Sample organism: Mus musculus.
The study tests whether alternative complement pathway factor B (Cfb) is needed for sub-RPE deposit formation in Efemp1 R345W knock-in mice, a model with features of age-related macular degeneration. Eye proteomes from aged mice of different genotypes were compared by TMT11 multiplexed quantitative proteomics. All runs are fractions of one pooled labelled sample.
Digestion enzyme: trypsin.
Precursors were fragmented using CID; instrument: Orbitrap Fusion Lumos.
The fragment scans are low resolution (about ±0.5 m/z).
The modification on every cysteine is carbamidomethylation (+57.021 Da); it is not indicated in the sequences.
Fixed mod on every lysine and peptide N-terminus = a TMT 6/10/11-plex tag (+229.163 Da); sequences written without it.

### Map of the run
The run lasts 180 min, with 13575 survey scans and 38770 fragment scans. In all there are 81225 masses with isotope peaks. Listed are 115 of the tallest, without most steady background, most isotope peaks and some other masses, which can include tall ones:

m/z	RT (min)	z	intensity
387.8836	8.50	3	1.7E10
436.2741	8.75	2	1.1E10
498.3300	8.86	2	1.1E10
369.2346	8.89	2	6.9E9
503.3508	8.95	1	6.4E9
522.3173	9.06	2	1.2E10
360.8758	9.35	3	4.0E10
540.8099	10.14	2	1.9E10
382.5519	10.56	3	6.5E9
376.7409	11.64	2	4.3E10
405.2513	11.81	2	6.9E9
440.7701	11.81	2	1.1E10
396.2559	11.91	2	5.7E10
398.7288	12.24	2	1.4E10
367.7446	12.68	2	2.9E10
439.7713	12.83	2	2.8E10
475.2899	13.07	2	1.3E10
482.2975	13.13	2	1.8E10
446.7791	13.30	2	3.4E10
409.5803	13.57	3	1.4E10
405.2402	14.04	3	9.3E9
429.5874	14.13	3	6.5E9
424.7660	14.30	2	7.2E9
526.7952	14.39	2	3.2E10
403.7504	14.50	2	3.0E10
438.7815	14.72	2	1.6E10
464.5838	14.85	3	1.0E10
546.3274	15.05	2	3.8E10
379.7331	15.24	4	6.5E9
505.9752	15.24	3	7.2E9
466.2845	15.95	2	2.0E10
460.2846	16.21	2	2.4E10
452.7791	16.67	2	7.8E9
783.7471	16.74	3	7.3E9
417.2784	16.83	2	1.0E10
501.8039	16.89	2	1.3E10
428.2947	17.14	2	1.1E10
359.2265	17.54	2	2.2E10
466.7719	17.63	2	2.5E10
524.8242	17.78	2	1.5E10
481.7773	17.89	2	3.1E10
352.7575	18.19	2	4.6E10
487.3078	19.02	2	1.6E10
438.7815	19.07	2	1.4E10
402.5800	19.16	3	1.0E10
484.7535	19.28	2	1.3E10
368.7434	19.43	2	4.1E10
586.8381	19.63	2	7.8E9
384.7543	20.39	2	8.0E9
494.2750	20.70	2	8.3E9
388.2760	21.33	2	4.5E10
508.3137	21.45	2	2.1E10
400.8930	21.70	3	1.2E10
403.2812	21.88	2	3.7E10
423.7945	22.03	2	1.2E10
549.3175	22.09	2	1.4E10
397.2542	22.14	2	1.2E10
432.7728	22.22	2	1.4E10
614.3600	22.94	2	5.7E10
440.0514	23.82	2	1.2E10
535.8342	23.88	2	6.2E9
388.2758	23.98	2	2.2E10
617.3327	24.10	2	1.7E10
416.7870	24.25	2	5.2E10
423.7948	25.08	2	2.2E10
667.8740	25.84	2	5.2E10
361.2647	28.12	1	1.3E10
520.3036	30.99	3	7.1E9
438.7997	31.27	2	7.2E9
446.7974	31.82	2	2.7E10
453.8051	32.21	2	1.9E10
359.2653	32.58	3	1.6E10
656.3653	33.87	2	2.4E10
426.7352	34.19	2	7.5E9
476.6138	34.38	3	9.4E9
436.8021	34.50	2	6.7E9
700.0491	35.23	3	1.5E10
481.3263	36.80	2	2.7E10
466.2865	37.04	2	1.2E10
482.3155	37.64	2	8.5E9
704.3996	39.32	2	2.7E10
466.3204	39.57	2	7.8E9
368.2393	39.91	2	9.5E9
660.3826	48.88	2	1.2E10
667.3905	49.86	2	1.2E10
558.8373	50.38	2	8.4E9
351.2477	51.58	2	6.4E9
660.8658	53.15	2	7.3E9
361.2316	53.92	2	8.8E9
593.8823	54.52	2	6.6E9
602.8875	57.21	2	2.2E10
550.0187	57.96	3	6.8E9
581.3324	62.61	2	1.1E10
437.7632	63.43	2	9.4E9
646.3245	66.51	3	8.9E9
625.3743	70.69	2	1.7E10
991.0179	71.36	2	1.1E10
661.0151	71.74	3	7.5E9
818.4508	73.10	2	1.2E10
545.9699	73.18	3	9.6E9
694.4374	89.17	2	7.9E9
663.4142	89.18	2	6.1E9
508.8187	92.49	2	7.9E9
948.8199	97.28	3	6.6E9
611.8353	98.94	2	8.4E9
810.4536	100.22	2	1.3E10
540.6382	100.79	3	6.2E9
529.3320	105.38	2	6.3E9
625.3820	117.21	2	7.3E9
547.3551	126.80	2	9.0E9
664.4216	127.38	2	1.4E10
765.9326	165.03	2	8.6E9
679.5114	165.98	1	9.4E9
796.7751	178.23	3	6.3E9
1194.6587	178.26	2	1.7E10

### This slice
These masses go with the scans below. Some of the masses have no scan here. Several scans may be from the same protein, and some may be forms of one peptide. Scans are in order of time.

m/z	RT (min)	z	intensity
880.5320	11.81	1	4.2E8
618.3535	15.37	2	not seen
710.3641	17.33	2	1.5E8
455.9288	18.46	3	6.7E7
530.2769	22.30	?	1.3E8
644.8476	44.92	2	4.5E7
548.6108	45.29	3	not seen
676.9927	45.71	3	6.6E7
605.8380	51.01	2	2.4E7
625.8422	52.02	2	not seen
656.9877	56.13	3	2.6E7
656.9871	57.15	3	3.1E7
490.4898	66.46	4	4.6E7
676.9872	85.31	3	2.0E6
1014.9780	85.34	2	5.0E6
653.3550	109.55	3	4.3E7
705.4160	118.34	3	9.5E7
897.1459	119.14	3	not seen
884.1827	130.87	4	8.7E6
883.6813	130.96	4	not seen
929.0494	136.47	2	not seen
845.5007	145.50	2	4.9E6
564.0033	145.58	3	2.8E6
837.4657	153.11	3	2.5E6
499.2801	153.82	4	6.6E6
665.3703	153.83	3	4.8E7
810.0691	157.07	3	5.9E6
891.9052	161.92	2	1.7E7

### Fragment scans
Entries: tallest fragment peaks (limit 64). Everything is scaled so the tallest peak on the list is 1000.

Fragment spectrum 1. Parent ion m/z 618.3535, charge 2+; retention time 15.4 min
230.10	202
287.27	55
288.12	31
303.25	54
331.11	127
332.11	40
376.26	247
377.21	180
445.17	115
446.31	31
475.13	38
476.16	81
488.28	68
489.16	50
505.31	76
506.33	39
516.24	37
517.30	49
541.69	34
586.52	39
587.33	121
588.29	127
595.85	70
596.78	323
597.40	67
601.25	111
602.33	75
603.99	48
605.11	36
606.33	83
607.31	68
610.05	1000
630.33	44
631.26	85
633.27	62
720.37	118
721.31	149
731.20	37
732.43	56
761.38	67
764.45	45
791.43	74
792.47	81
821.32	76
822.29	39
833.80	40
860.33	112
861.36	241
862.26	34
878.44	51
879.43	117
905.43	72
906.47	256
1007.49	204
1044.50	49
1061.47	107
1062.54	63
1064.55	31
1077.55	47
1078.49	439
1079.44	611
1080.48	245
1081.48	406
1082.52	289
Assignment: TNANTEK
ID confidence: 0.98
From: RNA helicase (Ddx19b, Q8BZY3)
Assigned peaks: 376.26 -> y1, 505.31 -> y2, 606.33 -> y3, 720.37 -> y4, 791.43 -> y5, 905.43 -> y6, 331.11 -> b1, 445.17 -> b2, 516.24 -> b3, 630.33 -> b4, 731.20 -> b5, 860.33 -> b6, 588.29 -> y3-H2O, 303.25 -> a1, 446.31 -> b2 13C

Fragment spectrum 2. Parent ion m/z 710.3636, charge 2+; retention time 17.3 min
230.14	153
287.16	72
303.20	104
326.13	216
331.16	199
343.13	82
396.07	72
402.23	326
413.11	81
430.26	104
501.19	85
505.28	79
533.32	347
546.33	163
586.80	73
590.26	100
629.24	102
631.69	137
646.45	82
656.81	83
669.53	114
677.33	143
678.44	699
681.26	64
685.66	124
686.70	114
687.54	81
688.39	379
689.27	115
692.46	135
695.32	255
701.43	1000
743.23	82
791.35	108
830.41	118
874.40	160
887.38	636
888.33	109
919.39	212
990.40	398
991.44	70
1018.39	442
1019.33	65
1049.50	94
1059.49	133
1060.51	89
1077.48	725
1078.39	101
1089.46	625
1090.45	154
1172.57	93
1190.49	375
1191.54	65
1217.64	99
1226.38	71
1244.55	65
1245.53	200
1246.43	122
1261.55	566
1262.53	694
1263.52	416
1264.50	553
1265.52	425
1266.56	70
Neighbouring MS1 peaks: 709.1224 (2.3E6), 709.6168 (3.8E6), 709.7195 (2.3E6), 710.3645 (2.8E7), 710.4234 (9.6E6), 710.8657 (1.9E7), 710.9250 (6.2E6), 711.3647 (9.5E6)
Assignment: TAMGSNQASPAR
ID confidence: 0.99
From: Protein Niban 1 (Niban1, Q3UW53)
Assigned peaks: 343.13 -> y3, 430.26 -> y4, 501.19 -> y5, 629.24 -> y6, 743.23 -> y7, 830.41 -> y8, 887.38 -> y9, 1018.39 -> y10, 1089.46 -> y11, 331.16 -> b1, 402.23 -> b2, 533.32 -> b3, 590.26 -> b4, 677.33 -> b5, 791.35 -> b6, 919.39 -> b7, 990.40 -> b8, 1077.48 -> b9, 1245.53 -> b11, 326.13 -> y3-NH3, 413.11 -> y4-NH3, 1059.49 -> b9-H2O, 303.20 -> a1, 505.28 -> a3, 1049.50 -> a9, 701.43 -> prec-H2O^2, 888.33 -> y9 13C, 991.44 -> b8 13C, 1019.33 -> y10 13C, 1060.51 -> b9-H2O 13C, 1078.39 -> b9 13C, 1090.45 -> y11 13C, 1246.43 -> b11 13C

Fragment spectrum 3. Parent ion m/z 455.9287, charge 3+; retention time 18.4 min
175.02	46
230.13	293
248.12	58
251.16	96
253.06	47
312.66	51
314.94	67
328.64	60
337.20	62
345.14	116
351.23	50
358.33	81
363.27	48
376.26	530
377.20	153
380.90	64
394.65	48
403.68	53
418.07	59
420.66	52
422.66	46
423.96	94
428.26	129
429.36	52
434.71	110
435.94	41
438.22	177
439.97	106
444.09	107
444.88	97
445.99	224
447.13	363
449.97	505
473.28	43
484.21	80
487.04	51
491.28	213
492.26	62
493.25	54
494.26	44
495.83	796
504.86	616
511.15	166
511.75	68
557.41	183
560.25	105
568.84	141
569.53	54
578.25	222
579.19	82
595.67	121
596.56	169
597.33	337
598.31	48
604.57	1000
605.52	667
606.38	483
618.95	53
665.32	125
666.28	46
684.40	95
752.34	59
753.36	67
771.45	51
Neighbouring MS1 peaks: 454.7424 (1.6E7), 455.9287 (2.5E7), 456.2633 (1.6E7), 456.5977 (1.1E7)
Assignment: DRLSSSDK
ID confidence: 0.99
From: A-kinase anchor protein 1, mitochondrial (Akap1, O08715)
Assigned peaks: 376.26 -> y1, 491.28 -> y2, 578.25 -> y3, 665.32 -> y4, 752.34 -> y5, 511.15 -> y7^2, 345.14 -> b1, 251.16 -> b2^2, 351.23 -> b4^2, 394.65 -> b5^2, 438.22 -> b6^2, 495.83 -> b7^2, 560.25 -> y3-H2O, 484.21 -> b2-NH3, 597.33 -> b3-NH3, 684.40 -> b4-NH3, 449.97 -> prec-H2O^3, 377.20 -> y1 13C, 492.26 -> y2 13C, 579.19 -> y3 13C, 598.31 -> b3-NH3 13C, 666.28 -> y4 13C

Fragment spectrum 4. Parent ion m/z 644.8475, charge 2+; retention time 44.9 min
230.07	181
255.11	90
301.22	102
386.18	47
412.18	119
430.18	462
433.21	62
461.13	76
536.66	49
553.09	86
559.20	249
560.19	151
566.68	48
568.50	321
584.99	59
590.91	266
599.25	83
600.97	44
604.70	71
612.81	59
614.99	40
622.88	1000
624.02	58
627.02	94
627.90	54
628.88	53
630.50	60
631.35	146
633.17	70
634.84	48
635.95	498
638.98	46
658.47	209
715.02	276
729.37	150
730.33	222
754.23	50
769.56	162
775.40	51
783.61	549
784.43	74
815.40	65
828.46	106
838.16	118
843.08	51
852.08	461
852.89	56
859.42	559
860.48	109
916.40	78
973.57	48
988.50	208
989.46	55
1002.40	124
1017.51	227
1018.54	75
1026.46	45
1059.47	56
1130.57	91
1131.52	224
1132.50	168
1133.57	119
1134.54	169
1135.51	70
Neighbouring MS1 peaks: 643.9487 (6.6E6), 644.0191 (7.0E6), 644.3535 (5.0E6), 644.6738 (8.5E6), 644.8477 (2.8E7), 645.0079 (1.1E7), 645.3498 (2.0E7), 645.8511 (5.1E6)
Assignment: ACVAVEGTPR
ID confidence: 0.99
From: Melatonin-related receptor (Gpr50, O88495)
Assigned peaks: 430.18 -> y4, 559.20 -> y5, 658.47 -> y6, 729.37 -> y7, 828.46 -> y8, 988.50 -> y9, 301.22 -> b1, 461.13 -> b2, 631.35 -> b4, 730.33 -> b5, 859.42 -> b6, 916.40 -> b7, 1017.51 -> b8, 255.11 -> y2-NH3, 412.18 -> y4-H2O, 433.21 -> a2, 635.95 -> prec-H2O^2, 860.48 -> b6 13C, 1018.54 -> b8 13C

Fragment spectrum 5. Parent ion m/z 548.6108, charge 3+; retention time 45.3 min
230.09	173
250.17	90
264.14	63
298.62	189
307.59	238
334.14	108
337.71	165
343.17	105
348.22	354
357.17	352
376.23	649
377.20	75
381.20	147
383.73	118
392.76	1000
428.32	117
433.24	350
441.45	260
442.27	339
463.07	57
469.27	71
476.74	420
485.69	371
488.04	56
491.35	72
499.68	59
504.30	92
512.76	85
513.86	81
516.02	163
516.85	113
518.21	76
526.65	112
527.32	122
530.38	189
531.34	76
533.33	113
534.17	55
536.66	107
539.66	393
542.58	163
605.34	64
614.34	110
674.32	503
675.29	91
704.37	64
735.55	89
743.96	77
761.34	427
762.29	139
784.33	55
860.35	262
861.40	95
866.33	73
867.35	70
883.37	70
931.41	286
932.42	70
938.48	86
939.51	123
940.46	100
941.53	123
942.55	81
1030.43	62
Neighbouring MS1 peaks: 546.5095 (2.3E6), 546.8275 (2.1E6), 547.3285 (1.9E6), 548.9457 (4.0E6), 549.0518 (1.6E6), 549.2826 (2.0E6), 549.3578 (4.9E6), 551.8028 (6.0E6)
Assignment: CHSVAVSPCIER
ID confidence: 0.99
From: N-myc-interactor (Nmi, O35309)
Assigned peaks: 674.32 -> y5, 337.71 -> y5^2, 761.34 -> y6, 381.20 -> y6^2, 860.35 -> y7, 931.41 -> y8, 1030.43 -> y9, 516.02 -> y9^2, 527.32 -> b2, 264.14 -> b2^2, 307.59 -> b3^2, 357.17 -> b4^2, 784.33 -> b5, 392.76 -> b5^2, 883.37 -> b6, 442.27 -> b6^2, 485.69 -> b7^2, 735.55 -> b11^2, 433.24 -> b6-H2O^2, 476.74 -> b7-H2O^2, 605.34 -> b9-H2O^2, 614.34 -> b3 or b9^2, 542.58 -> prec-H2O^3, 675.29 -> y5 13C, 762.29 -> y6 13C, 861.40 -> y7 13C, 932.42 -> y8 13C

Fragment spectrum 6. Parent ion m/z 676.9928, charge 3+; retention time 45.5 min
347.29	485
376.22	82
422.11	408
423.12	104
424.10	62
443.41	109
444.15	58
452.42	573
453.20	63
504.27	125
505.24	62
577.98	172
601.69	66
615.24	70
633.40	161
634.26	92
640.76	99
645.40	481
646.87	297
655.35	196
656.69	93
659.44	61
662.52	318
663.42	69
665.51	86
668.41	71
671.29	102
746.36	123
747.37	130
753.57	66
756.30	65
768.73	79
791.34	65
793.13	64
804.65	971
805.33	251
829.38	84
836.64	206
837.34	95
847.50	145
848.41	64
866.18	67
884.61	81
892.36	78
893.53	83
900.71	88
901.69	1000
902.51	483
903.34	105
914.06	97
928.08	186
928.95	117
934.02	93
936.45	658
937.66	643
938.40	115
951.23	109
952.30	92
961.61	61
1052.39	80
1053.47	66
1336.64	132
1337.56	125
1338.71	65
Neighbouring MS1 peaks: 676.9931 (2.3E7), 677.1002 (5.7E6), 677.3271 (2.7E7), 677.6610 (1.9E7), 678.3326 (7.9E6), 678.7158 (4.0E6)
Assignment: QSTSLTLTCDRDCSR
ID confidence: 0.99
From: Neutrophilic granule protein (Ngp, O08692)
Assigned peaks: 422.11 -> y3, 347.29 -> y5^2, 793.13 -> y13^2, 836.64 -> y14^2, 633.40 -> b4, 746.36 -> b5, 847.50 -> b6, 1336.64 -> b10, 747.37 -> b11^2, 804.65 -> b12^2, 884.61 -> b13^2, 928.08 -> b14^2, 791.34 -> y6-NH3, 1052.39 -> y8-NH3, 615.24 -> b4-H2O, 829.38 -> b6-H2O, 671.29 -> prec-H2O^3, 423.12 -> y3 13C, 848.41 -> b6 13C, 1053.47 -> y8-NH3 13C, 1337.56 -> b10 13C

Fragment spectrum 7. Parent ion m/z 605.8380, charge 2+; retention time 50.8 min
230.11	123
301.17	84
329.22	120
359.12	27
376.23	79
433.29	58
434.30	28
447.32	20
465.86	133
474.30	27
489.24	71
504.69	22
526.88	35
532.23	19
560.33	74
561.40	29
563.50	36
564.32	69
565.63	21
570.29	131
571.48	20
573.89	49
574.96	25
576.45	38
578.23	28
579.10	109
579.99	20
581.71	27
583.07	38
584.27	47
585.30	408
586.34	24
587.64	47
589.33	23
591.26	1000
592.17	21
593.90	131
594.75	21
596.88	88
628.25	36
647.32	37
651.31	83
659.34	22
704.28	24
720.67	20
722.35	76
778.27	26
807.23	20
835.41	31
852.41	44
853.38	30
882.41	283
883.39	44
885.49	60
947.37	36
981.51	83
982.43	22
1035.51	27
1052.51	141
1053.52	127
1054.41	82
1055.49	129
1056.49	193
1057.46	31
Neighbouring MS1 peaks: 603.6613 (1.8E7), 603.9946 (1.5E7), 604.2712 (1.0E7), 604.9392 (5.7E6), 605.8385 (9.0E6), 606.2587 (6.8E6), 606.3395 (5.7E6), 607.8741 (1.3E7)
Assignment: VCASGMK
ID confidence: 0.98
From: Acetyl-CoA acetyltransferase, mitochondrial (Acat1, Q8QZT1)
Assigned peaks: 376.23 -> y1, 564.32 -> y3, 651.31 -> y4, 722.35 -> y5, 882.41 -> y6, 329.22 -> b1, 560.33 -> b3, 647.32 -> b4, 835.41 -> b6, 301.17 -> a1, 532.23 -> a3, 596.88 -> prec-H2O^2, 561.40 -> b3 13C, 883.39 -> y6 13C

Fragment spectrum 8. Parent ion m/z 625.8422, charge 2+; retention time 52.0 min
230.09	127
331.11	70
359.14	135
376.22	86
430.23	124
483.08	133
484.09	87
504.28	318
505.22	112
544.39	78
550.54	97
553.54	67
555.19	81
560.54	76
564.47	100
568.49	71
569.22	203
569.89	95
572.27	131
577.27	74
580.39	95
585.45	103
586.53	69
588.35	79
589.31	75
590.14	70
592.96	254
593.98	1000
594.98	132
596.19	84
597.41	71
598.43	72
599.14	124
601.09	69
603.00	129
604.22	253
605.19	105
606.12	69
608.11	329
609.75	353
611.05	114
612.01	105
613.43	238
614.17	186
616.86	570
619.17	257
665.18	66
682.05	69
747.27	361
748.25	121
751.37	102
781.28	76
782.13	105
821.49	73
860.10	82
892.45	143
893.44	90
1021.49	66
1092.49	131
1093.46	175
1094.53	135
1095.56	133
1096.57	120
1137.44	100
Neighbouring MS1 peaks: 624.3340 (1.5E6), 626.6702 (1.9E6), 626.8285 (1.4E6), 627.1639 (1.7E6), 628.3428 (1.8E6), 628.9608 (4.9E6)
Assignment: EAW(ox)DAGK
ID confidence: 0.90
From: Acetyl-CoA acetyltransferase, mitochondrial (Acat1, Q8QZT1)
Assigned peaks: 376.22 -> y1, 504.28 -> y3, 619.17 -> y4, 821.49 -> y5, 892.45 -> y6, 359.14 -> b1, 430.23 -> b2, 747.27 -> b4, 614.17 -> b3-H2O, 331.11 -> a1, 604.22 -> a3, 616.86 -> prec-H2O^2, 505.22 -> y3 13C, 748.25 -> b4 13C, 893.44 -> y6 13C

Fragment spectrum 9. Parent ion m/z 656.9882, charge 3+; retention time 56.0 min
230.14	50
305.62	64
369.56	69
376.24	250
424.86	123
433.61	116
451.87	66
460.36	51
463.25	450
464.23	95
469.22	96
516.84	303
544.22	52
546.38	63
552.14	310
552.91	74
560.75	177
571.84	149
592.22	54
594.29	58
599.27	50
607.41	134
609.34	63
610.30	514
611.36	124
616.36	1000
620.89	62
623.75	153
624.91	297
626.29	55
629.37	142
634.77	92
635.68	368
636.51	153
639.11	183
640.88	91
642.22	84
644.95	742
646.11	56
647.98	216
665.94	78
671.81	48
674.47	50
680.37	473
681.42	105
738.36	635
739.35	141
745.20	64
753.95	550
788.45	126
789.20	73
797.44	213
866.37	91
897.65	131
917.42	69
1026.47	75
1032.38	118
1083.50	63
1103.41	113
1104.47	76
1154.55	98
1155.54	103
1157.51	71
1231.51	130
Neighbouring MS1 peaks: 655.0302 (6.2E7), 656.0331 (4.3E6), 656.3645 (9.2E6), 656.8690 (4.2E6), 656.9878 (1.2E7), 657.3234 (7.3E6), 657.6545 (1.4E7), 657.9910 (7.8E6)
Assignment: H(ox)SGDFGADAQGAM(ox)SK
ID confidence: 0.65
From: Myoglobin (Mb, P04247), if the peptide is right
Assigned peaks: 376.24 -> y1, 463.25 -> y2, 610.30 -> y3, 305.62 -> y3^2, 738.36 -> y5, 866.37 -> y6, 433.61 -> y6^2, 469.22 -> y7^2, 642.22 -> b4, 917.42 -> b7, 1032.38 -> b8, 516.84 -> b8^2, 1103.41 -> b9, 552.14 -> b9^2, 1231.51 -> b10, 616.36 -> b10^2, 644.95 -> b11^2, 680.37 -> b12^2, 753.95 -> b13^2, 797.44 -> b14^2, 592.22 -> y3-H2O, 460.36 -> y7-H2O^2, 607.41 -> b10-H2O^2, 635.68 -> b11-H2O^2, 788.45 -> b14-H2O^2, 464.23 -> y2 13C, 611.36 -> y3 13C, 739.35 -> y5 13C, 1104.47 -> b9 13C

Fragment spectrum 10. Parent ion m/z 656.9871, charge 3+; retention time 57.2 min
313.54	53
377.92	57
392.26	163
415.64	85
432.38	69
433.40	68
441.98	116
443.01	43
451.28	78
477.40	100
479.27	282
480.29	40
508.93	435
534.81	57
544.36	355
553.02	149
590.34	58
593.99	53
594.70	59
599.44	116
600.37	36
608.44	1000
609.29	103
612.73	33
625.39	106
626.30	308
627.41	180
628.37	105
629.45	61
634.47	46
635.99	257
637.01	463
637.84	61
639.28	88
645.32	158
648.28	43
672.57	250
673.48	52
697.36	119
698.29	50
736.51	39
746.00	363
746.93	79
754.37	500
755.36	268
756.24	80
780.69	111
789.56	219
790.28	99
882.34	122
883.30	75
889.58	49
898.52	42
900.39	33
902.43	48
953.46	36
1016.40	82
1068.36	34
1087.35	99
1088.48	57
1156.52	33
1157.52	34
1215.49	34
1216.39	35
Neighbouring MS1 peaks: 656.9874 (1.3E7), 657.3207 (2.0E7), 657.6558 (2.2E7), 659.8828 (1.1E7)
Assignment: HSGDFGADAQGAM(diox)SK
ID confidence: 0.90
From: Myoglobin (Mb, P04247)
Assigned peaks: 697.36 -> y4, 754.37 -> y5, 882.34 -> y6, 953.46 -> y7, 477.40 -> y7^2, 1068.36 -> y8, 534.81 -> y8^2, 415.64 -> b6^2, 451.28 -> b7^2, 1016.40 -> b8, 508.93 -> b8^2, 1087.35 -> b9, 544.36 -> b9^2, 1215.49 -> b10, 608.44 -> b10^2, 637.01 -> b11^2, 626.30 -> y3 or b4, 672.57 -> y11^2 or b12^2, 698.29 -> y4 13C, 883.30 -> y6 13C, 1088.48 -> b9 13C

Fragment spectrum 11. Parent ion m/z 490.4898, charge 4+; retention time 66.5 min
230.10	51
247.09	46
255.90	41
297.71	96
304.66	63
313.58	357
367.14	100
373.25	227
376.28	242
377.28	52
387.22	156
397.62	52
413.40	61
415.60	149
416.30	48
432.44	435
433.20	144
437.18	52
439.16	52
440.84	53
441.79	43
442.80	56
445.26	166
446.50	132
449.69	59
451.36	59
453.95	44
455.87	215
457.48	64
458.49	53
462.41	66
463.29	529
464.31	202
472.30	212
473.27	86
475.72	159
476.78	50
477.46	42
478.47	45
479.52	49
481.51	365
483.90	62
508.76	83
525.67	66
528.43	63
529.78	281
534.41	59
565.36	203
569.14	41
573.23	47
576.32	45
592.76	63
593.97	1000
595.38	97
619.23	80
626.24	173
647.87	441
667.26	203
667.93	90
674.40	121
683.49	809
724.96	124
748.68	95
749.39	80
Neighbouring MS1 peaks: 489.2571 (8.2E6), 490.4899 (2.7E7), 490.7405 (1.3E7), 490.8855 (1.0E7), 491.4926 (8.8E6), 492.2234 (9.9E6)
Assignment: unidentified

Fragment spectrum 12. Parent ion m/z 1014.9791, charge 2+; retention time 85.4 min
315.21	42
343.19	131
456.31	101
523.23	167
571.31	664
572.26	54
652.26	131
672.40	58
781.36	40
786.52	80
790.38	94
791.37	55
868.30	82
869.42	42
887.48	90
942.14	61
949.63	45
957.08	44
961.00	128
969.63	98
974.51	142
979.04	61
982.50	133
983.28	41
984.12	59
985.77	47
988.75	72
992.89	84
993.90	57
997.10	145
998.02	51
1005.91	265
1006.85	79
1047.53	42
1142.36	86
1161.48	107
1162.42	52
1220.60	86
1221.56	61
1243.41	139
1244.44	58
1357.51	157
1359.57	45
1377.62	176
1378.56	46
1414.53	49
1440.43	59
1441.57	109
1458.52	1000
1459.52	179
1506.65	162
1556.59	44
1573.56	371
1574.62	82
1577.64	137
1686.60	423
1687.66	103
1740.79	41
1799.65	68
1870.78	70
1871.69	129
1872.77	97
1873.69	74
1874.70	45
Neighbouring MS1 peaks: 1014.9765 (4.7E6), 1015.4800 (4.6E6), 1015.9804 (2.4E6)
Assignment: IIDTNTCNSEEAYGGR
ID confidence: 0.99
From: Transmembrane protease serine 11B-like protein (Tmprss11b, Q14C59)
Assigned peaks: 523.23 -> y5, 652.26 -> y6, 781.36 -> y7, 868.30 -> y8, 982.50 -> y9, 1142.36 -> y10, 1243.41 -> y11, 1357.51 -> y12, 1458.52 -> y13, 1573.56 -> y14, 1686.60 -> y15, 343.19 -> b1, 456.31 -> b2, 571.31 -> b3, 672.40 -> b4, 786.52 -> b5, 887.48 -> b6, 1047.53 -> b7, 1161.48 -> b8, 1377.62 -> b10, 1506.65 -> b11, 1577.64 -> b12, 1740.79 -> b13, 1440.43 -> y13-H2O, 1441.57 -> y13-NH3, 1556.59 -> y14-NH3, 1359.57 -> b10-H2O, 315.21 -> a1, 1220.60 -> a9, 1005.91 -> prec-H2O^2, 572.26 -> b3 13C, 1162.42 -> b8 13C, 1244.44 -> y11 13C, 1378.56 -> b10 13C, 1459.52 -> y13 13C, 1574.62 -> y14 13C, 1687.66 -> y15 13C

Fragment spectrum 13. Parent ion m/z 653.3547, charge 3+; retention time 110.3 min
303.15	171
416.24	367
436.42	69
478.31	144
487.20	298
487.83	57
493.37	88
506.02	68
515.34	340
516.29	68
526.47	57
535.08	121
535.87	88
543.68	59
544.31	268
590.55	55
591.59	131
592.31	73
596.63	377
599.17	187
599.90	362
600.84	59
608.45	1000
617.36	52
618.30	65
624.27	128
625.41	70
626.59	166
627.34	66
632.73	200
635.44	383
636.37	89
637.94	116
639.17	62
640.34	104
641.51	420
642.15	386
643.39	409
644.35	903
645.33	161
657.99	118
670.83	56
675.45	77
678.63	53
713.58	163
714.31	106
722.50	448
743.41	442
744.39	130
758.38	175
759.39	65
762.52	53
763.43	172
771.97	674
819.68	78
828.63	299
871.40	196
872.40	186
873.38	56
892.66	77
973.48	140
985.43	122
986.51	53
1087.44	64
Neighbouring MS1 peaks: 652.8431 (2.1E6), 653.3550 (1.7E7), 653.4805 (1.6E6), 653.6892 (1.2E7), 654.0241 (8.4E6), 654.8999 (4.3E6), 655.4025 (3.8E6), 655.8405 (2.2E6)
Assignment: SNLVDNTNQVEVLQR
ID confidence: 0.99
From: RNA helicase (Ddx19b, Q8BZY3)
Assigned peaks: 303.15 -> y2, 416.24 -> y3, 515.34 -> y4, 644.35 -> y5, 743.41 -> y6, 871.40 -> y7, 436.42 -> y7^2, 985.43 -> y8, 493.37 -> y8^2, 543.68 -> y9^2, 643.39 -> b4, 758.38 -> b5, 973.48 -> b7, 487.20 -> b7^2, 1087.44 -> b8, 608.45 -> b9^2, 657.99 -> b10^2, 722.50 -> b11^2, 771.97 -> b12^2, 828.63 -> b13^2, 892.66 -> b14^2, 478.31 -> b7-H2O^2, 713.58 -> b11-H2O^2, 544.31 -> b3 or b8^2, 645.33 -> y5 13C, 744.39 -> y6 13C, 759.39 -> b5 13C, 986.51 -> y8 13C

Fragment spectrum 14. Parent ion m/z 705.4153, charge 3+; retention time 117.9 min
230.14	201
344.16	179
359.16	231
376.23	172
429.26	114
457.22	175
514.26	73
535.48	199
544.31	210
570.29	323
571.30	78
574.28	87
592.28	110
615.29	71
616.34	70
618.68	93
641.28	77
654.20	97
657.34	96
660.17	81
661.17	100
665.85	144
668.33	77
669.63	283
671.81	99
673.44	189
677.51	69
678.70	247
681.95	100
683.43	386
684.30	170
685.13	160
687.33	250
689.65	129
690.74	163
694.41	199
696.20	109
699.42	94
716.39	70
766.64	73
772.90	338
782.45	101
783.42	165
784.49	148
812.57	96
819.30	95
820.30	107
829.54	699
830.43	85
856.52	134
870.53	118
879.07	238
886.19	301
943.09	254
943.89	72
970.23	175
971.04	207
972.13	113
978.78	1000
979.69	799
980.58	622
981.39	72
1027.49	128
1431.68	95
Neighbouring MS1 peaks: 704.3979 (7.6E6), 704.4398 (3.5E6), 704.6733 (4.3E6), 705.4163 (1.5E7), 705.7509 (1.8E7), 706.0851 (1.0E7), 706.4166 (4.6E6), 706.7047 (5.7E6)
Assignment: NILLTNEQLENARK
ID confidence: 0.99
From: Sideroflexin-1 (Sfxn1, Q99JR1)
Assigned peaks: 376.23 -> y1, 544.31 -> y7^2, 665.85 -> y9^2, 1431.68 -> y10, 716.39 -> y10^2, 772.90 -> y11^2, 829.54 -> y12^2, 886.19 -> y13^2, 344.16 -> b1, 457.22 -> b2, 570.29 -> b3, 683.43 -> b4, 1027.49 -> b7, 535.48 -> y7-H2O^2, 429.26 -> a2, 359.16 -> y1-NH3 or y4^2, 571.30 -> b3 13C, 684.30 -> b4 13C

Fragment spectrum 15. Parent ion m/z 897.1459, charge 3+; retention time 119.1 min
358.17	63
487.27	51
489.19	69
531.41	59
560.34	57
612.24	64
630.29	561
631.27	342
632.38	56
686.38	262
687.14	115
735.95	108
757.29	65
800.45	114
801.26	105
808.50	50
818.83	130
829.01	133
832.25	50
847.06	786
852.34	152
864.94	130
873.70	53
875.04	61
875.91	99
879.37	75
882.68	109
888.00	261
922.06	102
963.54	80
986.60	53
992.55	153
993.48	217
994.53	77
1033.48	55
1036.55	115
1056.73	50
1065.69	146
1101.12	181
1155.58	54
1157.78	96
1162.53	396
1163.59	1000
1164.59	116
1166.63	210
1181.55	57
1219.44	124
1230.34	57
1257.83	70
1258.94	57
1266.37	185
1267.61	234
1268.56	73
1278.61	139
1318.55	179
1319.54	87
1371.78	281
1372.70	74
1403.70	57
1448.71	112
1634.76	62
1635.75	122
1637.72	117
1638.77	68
Assignment: QMAGTEGEGEVPVLVTSENRK
ID confidence: 0.99
From: Ankyrin-2 (Ank2, Q8C8R3)
Assigned peaks: 963.54 -> y6, 1371.78 -> y10, 686.38 -> y10^2, 735.95 -> y11^2, 800.45 -> y12^2, 829.01 -> y13^2, 922.06 -> y15^2, 986.60 -> y16^2, 1065.69 -> y18^2, 1101.12 -> y19^2, 1166.63 -> y20^2, 489.19 -> b2, 560.34 -> b3, 847.06 -> b6, 1033.48 -> b8, 1219.44 -> b10, 1318.55 -> b11, 757.29 -> y4-H2O, 1056.73 -> y18-H2O^2, 1157.78 -> b20^2 or y20-H2O^2, 1319.54 -> b11 13C, 1372.70 -> y10 13C

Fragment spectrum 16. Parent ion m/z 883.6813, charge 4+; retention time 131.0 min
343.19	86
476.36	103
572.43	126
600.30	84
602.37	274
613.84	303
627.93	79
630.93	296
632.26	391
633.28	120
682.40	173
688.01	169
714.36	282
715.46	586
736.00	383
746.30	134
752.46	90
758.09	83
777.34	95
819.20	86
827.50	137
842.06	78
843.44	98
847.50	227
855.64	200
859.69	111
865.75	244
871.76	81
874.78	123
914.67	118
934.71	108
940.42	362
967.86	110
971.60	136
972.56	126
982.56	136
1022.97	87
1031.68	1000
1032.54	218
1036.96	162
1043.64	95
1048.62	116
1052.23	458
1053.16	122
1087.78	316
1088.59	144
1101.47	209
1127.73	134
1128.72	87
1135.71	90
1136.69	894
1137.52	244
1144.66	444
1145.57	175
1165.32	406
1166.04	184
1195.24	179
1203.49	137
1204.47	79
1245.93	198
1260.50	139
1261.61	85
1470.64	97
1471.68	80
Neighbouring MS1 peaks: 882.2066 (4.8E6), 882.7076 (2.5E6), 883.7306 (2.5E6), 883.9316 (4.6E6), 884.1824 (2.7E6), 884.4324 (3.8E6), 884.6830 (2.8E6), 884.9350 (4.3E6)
Assignment: LPCNPCATTNACDKPIGPCVTNPCVTR
ID confidence: 0.99
From: Keratin, type I cuticular Ha3-II (Krt33b, Q61897) (or a close relative)
Assigned peaks: 632.26 -> y5, 746.30 -> y6, 847.50 -> y7, 1203.49 -> y10, 602.37 -> y10^2, 1260.50 -> y11, 630.93 -> y11^2, 1470.64 -> y13, 736.00 -> y13^2, 914.67 -> y14^2, 1052.23 -> y16^2, 1087.78 -> y17^2, 1144.66 -> y18^2, 1195.24 -> y19^2, 1245.93 -> y20^2, 940.42 -> y23^3, 343.19 -> b1, 600.30 -> b3, 714.36 -> b4, 971.60 -> b6, 715.46 -> b11^2, 1136.69 -> b16^2, 1165.32 -> b17^2, 1135.71 -> y18-H2O^2, 1127.73 -> b16-H2O^2, 572.43 -> a3 or b8^2, 1031.68 -> b14^2 or y25^3, 633.28 -> y5 13C, 1204.47 -> y10 13C, 1261.61 -> y11 13C, 1471.68 -> y13 13C

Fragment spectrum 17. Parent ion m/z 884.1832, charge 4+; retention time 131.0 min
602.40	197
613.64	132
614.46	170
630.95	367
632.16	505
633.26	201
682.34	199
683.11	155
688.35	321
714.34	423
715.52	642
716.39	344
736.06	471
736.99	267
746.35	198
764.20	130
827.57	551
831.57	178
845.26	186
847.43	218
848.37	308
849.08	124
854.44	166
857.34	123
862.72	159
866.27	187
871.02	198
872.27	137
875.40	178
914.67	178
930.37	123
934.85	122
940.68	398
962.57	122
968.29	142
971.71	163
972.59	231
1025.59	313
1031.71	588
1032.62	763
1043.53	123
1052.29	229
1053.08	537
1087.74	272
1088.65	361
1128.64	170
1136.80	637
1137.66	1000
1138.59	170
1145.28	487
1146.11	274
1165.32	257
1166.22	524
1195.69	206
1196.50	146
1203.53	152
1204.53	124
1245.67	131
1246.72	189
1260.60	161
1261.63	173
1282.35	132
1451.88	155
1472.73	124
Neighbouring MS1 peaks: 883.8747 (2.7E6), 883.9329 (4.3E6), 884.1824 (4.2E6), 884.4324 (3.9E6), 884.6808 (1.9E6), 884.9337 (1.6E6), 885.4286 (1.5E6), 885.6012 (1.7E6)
Assignment: LPCNPCATTNACDKPIGPCVTNPCVTR picked at isotope +2
ID confidence: 0.90
From: Keratin, type I cuticular Ha3-II (Krt33b, Q61897) (or a close relative)
Assigned peaks: 632.16 -> y5, 746.35 -> y6, 847.43 -> y7, 1203.53 -> y10, 602.40 -> y10^2, 1260.60 -> y11, 630.95 -> y11^2, 736.06 -> y13^2, 914.67 -> y14^2, 1052.29 -> y16^2, 1087.74 -> y17^2, 1245.67 -> y20^2, 714.34 -> b4, 1136.80 -> b16^2, 1165.32 -> b17^2, 1031.71 -> b14^2 or y25^3, 633.26 -> y5 13C, 1204.53 -> y10 13C

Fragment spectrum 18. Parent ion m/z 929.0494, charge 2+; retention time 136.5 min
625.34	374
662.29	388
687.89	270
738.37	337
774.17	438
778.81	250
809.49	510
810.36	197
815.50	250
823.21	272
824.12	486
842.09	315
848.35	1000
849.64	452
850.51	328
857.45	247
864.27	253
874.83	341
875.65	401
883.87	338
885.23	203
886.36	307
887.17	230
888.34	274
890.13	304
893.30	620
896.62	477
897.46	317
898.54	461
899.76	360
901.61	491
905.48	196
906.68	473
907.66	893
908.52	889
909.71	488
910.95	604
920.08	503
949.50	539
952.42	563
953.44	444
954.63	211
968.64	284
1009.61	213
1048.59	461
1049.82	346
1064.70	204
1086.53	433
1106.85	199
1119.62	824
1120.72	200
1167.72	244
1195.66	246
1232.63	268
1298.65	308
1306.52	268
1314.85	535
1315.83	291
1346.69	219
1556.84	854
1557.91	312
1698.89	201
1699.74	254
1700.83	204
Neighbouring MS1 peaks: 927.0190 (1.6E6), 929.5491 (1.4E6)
Assignment: APLNIAVTGETGAGK
ID confidence: 0.99
From: Interferon-gamma-inducible GTPase 10 (Gm12250, Q0GUM3)
Assigned peaks: 662.29 -> y5, 848.35 -> y7, 949.50 -> y8, 1048.59 -> y9, 1119.62 -> y10, 1232.63 -> y11, 1346.69 -> y12, 1556.84 -> y14, 778.81 -> y14^2, 625.34 -> b4, 738.37 -> b5, 809.49 -> b6, 1009.61 -> b8, 1195.66 -> b10, 920.08 -> prec-H2O^2, 810.36 -> b6 13C, 1120.72 -> y10 13C, 1557.91 -> y14 13C

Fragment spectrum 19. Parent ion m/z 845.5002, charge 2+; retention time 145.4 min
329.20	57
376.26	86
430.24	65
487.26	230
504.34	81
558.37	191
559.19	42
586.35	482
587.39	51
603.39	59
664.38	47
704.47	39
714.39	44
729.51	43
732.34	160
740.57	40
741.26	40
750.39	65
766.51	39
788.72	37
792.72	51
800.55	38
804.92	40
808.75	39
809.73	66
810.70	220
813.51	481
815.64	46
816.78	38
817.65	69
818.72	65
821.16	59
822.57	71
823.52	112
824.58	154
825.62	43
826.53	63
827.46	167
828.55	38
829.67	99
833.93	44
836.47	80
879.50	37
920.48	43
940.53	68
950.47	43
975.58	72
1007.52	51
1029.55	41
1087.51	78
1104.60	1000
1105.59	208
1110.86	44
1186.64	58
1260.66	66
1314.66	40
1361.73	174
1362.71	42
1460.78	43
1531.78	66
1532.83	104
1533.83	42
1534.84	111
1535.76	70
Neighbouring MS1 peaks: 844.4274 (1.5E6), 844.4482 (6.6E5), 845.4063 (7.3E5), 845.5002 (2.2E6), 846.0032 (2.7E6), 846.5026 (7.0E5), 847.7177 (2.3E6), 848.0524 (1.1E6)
Assignment: VTGVPGAEFVQK
ID confidence: 0.99
From: Mitogen-activated protein kinase 13 (Mapk13, Q9Z1B7)
Assigned peaks: 376.26 -> y1, 504.34 -> y2, 603.39 -> y3, 750.39 -> y4, 879.50 -> y5, 950.47 -> y6, 1007.52 -> y7, 1104.60 -> y8, 1260.66 -> y10, 1361.73 -> y11, 329.20 -> b1, 430.24 -> b2, 487.26 -> b3, 586.35 -> b4, 740.57 -> b6, 940.53 -> b8, 1314.66 -> b11, 732.34 -> y4-H2O, 558.37 -> a4, 836.47 -> prec-H2O^2, 587.39 -> b4 13C, 1105.59 -> y8 13C, 1362.71 -> y11 13C

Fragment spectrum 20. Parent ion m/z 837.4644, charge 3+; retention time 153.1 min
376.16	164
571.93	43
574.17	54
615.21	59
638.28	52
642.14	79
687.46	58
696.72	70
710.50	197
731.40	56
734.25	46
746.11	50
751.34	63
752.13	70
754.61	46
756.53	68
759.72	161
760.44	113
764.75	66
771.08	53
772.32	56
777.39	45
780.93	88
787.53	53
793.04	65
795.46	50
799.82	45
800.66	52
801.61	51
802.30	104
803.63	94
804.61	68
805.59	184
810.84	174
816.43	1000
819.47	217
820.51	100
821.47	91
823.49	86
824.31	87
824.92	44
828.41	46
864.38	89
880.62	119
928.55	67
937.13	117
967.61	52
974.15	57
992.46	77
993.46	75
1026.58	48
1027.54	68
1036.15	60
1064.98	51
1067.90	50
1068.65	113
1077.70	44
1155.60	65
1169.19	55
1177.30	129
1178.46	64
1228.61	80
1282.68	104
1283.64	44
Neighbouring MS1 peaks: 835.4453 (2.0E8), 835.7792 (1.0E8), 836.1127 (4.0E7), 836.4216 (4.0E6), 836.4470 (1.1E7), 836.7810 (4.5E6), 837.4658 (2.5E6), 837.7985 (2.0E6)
Assignment: EQQVQALQQHVQLLM(ox)DK
ID confidence: 0.99
From: TBC1 domain family member 2A (Tbc1d2, B1AVH7)
Assigned peaks: 376.16 -> y1, 638.28 -> y3, 751.34 -> y4, 864.38 -> y5, 992.46 -> y6, 1228.61 -> y8, 615.21 -> b3, 1026.58 -> b7, 1282.68 -> b9, 710.50 -> b10^2, 759.72 -> b11^2, 880.62 -> b13^2, 937.13 -> b14^2, 824.31 -> b5-H2O or b12^2, 1283.64 -> b9 13C

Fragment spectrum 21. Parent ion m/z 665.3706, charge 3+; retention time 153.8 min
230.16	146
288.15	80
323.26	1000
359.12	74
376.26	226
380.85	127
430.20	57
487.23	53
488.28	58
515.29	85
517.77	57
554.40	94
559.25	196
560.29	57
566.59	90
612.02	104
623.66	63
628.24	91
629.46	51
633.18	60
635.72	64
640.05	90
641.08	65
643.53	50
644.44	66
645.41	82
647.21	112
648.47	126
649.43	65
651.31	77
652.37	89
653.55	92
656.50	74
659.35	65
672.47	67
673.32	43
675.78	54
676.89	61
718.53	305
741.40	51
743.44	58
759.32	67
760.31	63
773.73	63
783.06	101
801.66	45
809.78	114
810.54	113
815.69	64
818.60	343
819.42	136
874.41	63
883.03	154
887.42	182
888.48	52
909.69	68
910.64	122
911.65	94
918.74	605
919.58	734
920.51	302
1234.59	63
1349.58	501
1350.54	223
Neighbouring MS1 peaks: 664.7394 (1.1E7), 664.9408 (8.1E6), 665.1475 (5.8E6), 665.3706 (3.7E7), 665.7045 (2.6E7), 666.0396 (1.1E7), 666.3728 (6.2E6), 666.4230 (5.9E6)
Assignment: EAELSQFAEDIRK
ID confidence: 0.99
From: Protein Niban 1 (Niban1, Q3UW53)
Assigned peaks: 376.26 -> y1, 645.41 -> y3, 323.26 -> y3^2, 380.85 -> y4^2, 554.40 -> y7^2, 718.53 -> y10^2, 783.06 -> y11^2, 818.60 -> y12^2, 430.20 -> b2, 559.25 -> b3, 672.47 -> b4, 759.32 -> b5, 887.42 -> b6, 517.77 -> b7^2, 1234.59 -> b9, 1349.58 -> b10, 515.29 -> y2-NH3, 743.44 -> y4-NH3, 741.40 -> b5-H2O, 560.29 -> b3 13C, 888.48 -> b6 13C, 1350.54 -> b10 13C

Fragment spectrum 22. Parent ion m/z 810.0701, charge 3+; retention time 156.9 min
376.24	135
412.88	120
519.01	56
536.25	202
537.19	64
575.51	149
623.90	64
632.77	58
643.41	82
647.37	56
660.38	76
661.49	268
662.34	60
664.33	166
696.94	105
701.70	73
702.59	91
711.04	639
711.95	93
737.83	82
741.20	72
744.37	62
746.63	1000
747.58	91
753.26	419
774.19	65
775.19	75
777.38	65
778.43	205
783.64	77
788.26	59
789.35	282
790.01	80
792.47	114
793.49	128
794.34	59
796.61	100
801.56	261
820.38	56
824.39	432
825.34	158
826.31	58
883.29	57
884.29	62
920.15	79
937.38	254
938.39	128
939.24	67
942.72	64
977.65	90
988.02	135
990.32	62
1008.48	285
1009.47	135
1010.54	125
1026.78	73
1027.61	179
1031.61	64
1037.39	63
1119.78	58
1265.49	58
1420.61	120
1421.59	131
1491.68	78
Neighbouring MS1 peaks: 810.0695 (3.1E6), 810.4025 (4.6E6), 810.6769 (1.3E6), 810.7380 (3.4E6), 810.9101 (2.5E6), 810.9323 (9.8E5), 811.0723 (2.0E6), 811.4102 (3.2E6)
Assignment: ETSICTDLDGVALCQCK
ID confidence: 0.99
From: Protein HEG homolog 1 (Heg1, E9Q7X6)
Assigned peaks: 376.24 -> y1, 536.25 -> y2, 664.33 -> y3, 824.39 -> y4, 412.88 -> y4^2, 937.38 -> y5, 1008.48 -> y6, 696.94 -> y10^2, 660.38 -> b4, 820.38 -> b5, 575.51 -> b8^2, 632.77 -> b9^2, 661.49 -> b10^2, 1420.61 -> b11, 711.04 -> b11^2, 1491.68 -> b12, 746.63 -> b12^2, 647.37 -> y3-NH3, 623.90 -> b9-H2O^2, 737.83 -> b12-H2O^2 or b12-NH3^2, 537.19 -> y2 13C, 825.34 -> y4 13C, 938.39 -> y5 13C, 1009.47 -> y6 13C, 1421.59 -> b11 13C

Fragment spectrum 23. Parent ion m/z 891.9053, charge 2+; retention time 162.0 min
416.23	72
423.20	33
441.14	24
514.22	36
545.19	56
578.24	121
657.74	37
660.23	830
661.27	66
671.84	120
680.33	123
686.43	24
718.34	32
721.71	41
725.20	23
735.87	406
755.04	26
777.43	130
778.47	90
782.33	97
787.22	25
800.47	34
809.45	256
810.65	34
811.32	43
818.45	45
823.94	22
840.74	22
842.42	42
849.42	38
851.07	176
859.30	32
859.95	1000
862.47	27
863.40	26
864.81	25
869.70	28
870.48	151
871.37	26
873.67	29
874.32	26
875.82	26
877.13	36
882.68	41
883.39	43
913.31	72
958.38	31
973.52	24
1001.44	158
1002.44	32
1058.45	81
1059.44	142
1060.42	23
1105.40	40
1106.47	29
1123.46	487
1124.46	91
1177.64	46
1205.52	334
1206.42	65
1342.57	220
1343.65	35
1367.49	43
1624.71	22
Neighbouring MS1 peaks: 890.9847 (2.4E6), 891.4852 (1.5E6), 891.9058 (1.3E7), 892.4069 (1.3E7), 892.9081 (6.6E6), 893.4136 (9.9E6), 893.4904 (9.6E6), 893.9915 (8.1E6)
Assignment: ADEDPIMGFHQM(ox)F
ID confidence: 0.99
From: Nuclear transport factor 2 (Nutf2, P61971)
Assigned peaks: 441.14 -> y3, 578.24 -> y4, 725.20 -> y5, 782.33 -> y6, 913.31 -> y7, 1123.46 -> y9, 1367.49 -> y11, 416.23 -> b2, 545.19 -> b3, 660.23 -> b4, 870.48 -> b6, 1001.44 -> b7, 1058.45 -> b8, 1205.52 -> b9, 1342.57 -> b10, 671.84 -> b10^2, 735.87 -> b11^2, 809.45 -> b12^2, 423.20 -> y3-H2O, 1105.40 -> y9-H2O, 842.42 -> a6, 973.52 -> a7, 661.27 -> b4 13C, 871.37 -> b6 13C, 1002.44 -> b7 13C, 1124.46 -> y9 13C, 1206.42 -> b9 13C, 1343.65 -> b10 13C

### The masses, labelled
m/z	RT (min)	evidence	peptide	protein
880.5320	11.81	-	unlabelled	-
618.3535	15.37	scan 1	TNANTEK	Ddx19b
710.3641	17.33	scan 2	TAMGSNQASPAR	Niban1
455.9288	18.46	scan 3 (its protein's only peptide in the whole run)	DRLSSSDK	Akap1 (rests on one peptide)
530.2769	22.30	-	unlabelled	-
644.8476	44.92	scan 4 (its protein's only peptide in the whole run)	ACVAVEGTPR	Gpr50 (rests on one peptide)
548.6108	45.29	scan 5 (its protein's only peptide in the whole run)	CHSVAVSPCIER	Nmi (rests on one peptide)
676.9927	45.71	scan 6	QSTSLTLTCDRDCSR	Ngp
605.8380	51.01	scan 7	VCASGMK	Acat1
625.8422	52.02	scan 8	EAW(ox)DAGK	Acat1
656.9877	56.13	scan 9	H(ox)SGDFGADAQGAM(ox)SK (uncertain)	Mb, if the peptide is right
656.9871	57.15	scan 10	HSGDFGADAQGAM(diox)SK	Mb
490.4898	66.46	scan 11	unlabelled	-
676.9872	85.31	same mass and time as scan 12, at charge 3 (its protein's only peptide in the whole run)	IIDTNTCNSEEAYGGR	Tmprss11b (rests on one peptide)
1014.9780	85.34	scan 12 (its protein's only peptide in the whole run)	IIDTNTCNSEEAYGGR	Tmprss11b (rests on one peptide)
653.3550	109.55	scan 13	SNLVDNTNQVEVLQR	Ddx19b
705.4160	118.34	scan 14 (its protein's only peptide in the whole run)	NILLTNEQLENARK	Sfxn1 (rests on one peptide)
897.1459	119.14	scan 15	QMAGTEGEGEVPVLVTSENRK	Ank2
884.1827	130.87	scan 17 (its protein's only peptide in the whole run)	LPCNPCATTNACDKPIGPCVTNPCVTR picked at isotope +2	Krt33b (or a close relative) (rests on one peptide)
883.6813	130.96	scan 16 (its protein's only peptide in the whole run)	LPCNPCATTNACDKPIGPCVTNPCVTR	Krt33b (or a close relative) (rests on one peptide)
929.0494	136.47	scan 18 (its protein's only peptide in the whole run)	APLNIAVTGETGAGK	Gm12250 (rests on one peptide)
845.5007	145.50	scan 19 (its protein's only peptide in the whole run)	VTGVPGAEFVQK	Mapk13 (rests on one peptide)
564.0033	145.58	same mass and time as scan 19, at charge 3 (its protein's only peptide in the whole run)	VTGVPGAEFVQK	Mapk13 (rests on one peptide)
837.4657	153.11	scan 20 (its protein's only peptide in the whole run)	EQQVQALQQHVQLLM(ox)DK	Tbc1d2 (rests on one peptide)
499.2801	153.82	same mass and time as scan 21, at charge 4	EAELSQFAEDIRK	Niban1
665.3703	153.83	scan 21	EAELSQFAEDIRK	Niban1
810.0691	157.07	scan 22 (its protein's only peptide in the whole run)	ETSICTDLDGVALCQCK	Heg1 (rests on one peptide)
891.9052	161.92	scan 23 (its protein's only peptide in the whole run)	ADEDPIMGFHQM(ox)F	Nutf2 (rests on one peptide)

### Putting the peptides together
- Scans 1 and 13: 2 peptides of RNA helicase (Ddx19b, Q8BZY3). These scans cover residues 56-62 and 83-97 of its 494 residues.
- Scans 2 and 21: 2 peptides of Protein Niban 1 (Niban1, Q3UW53). These scans cover residues 73-85 and 587-598 of its 926 residues.
- Scans 7 and 8: 2 peptides of Acetyl-CoA acetyltransferase, mitochondrial (Acat1, Q8QZT1). These scans cover residues 122-128 and 221-227 of its 424 residues.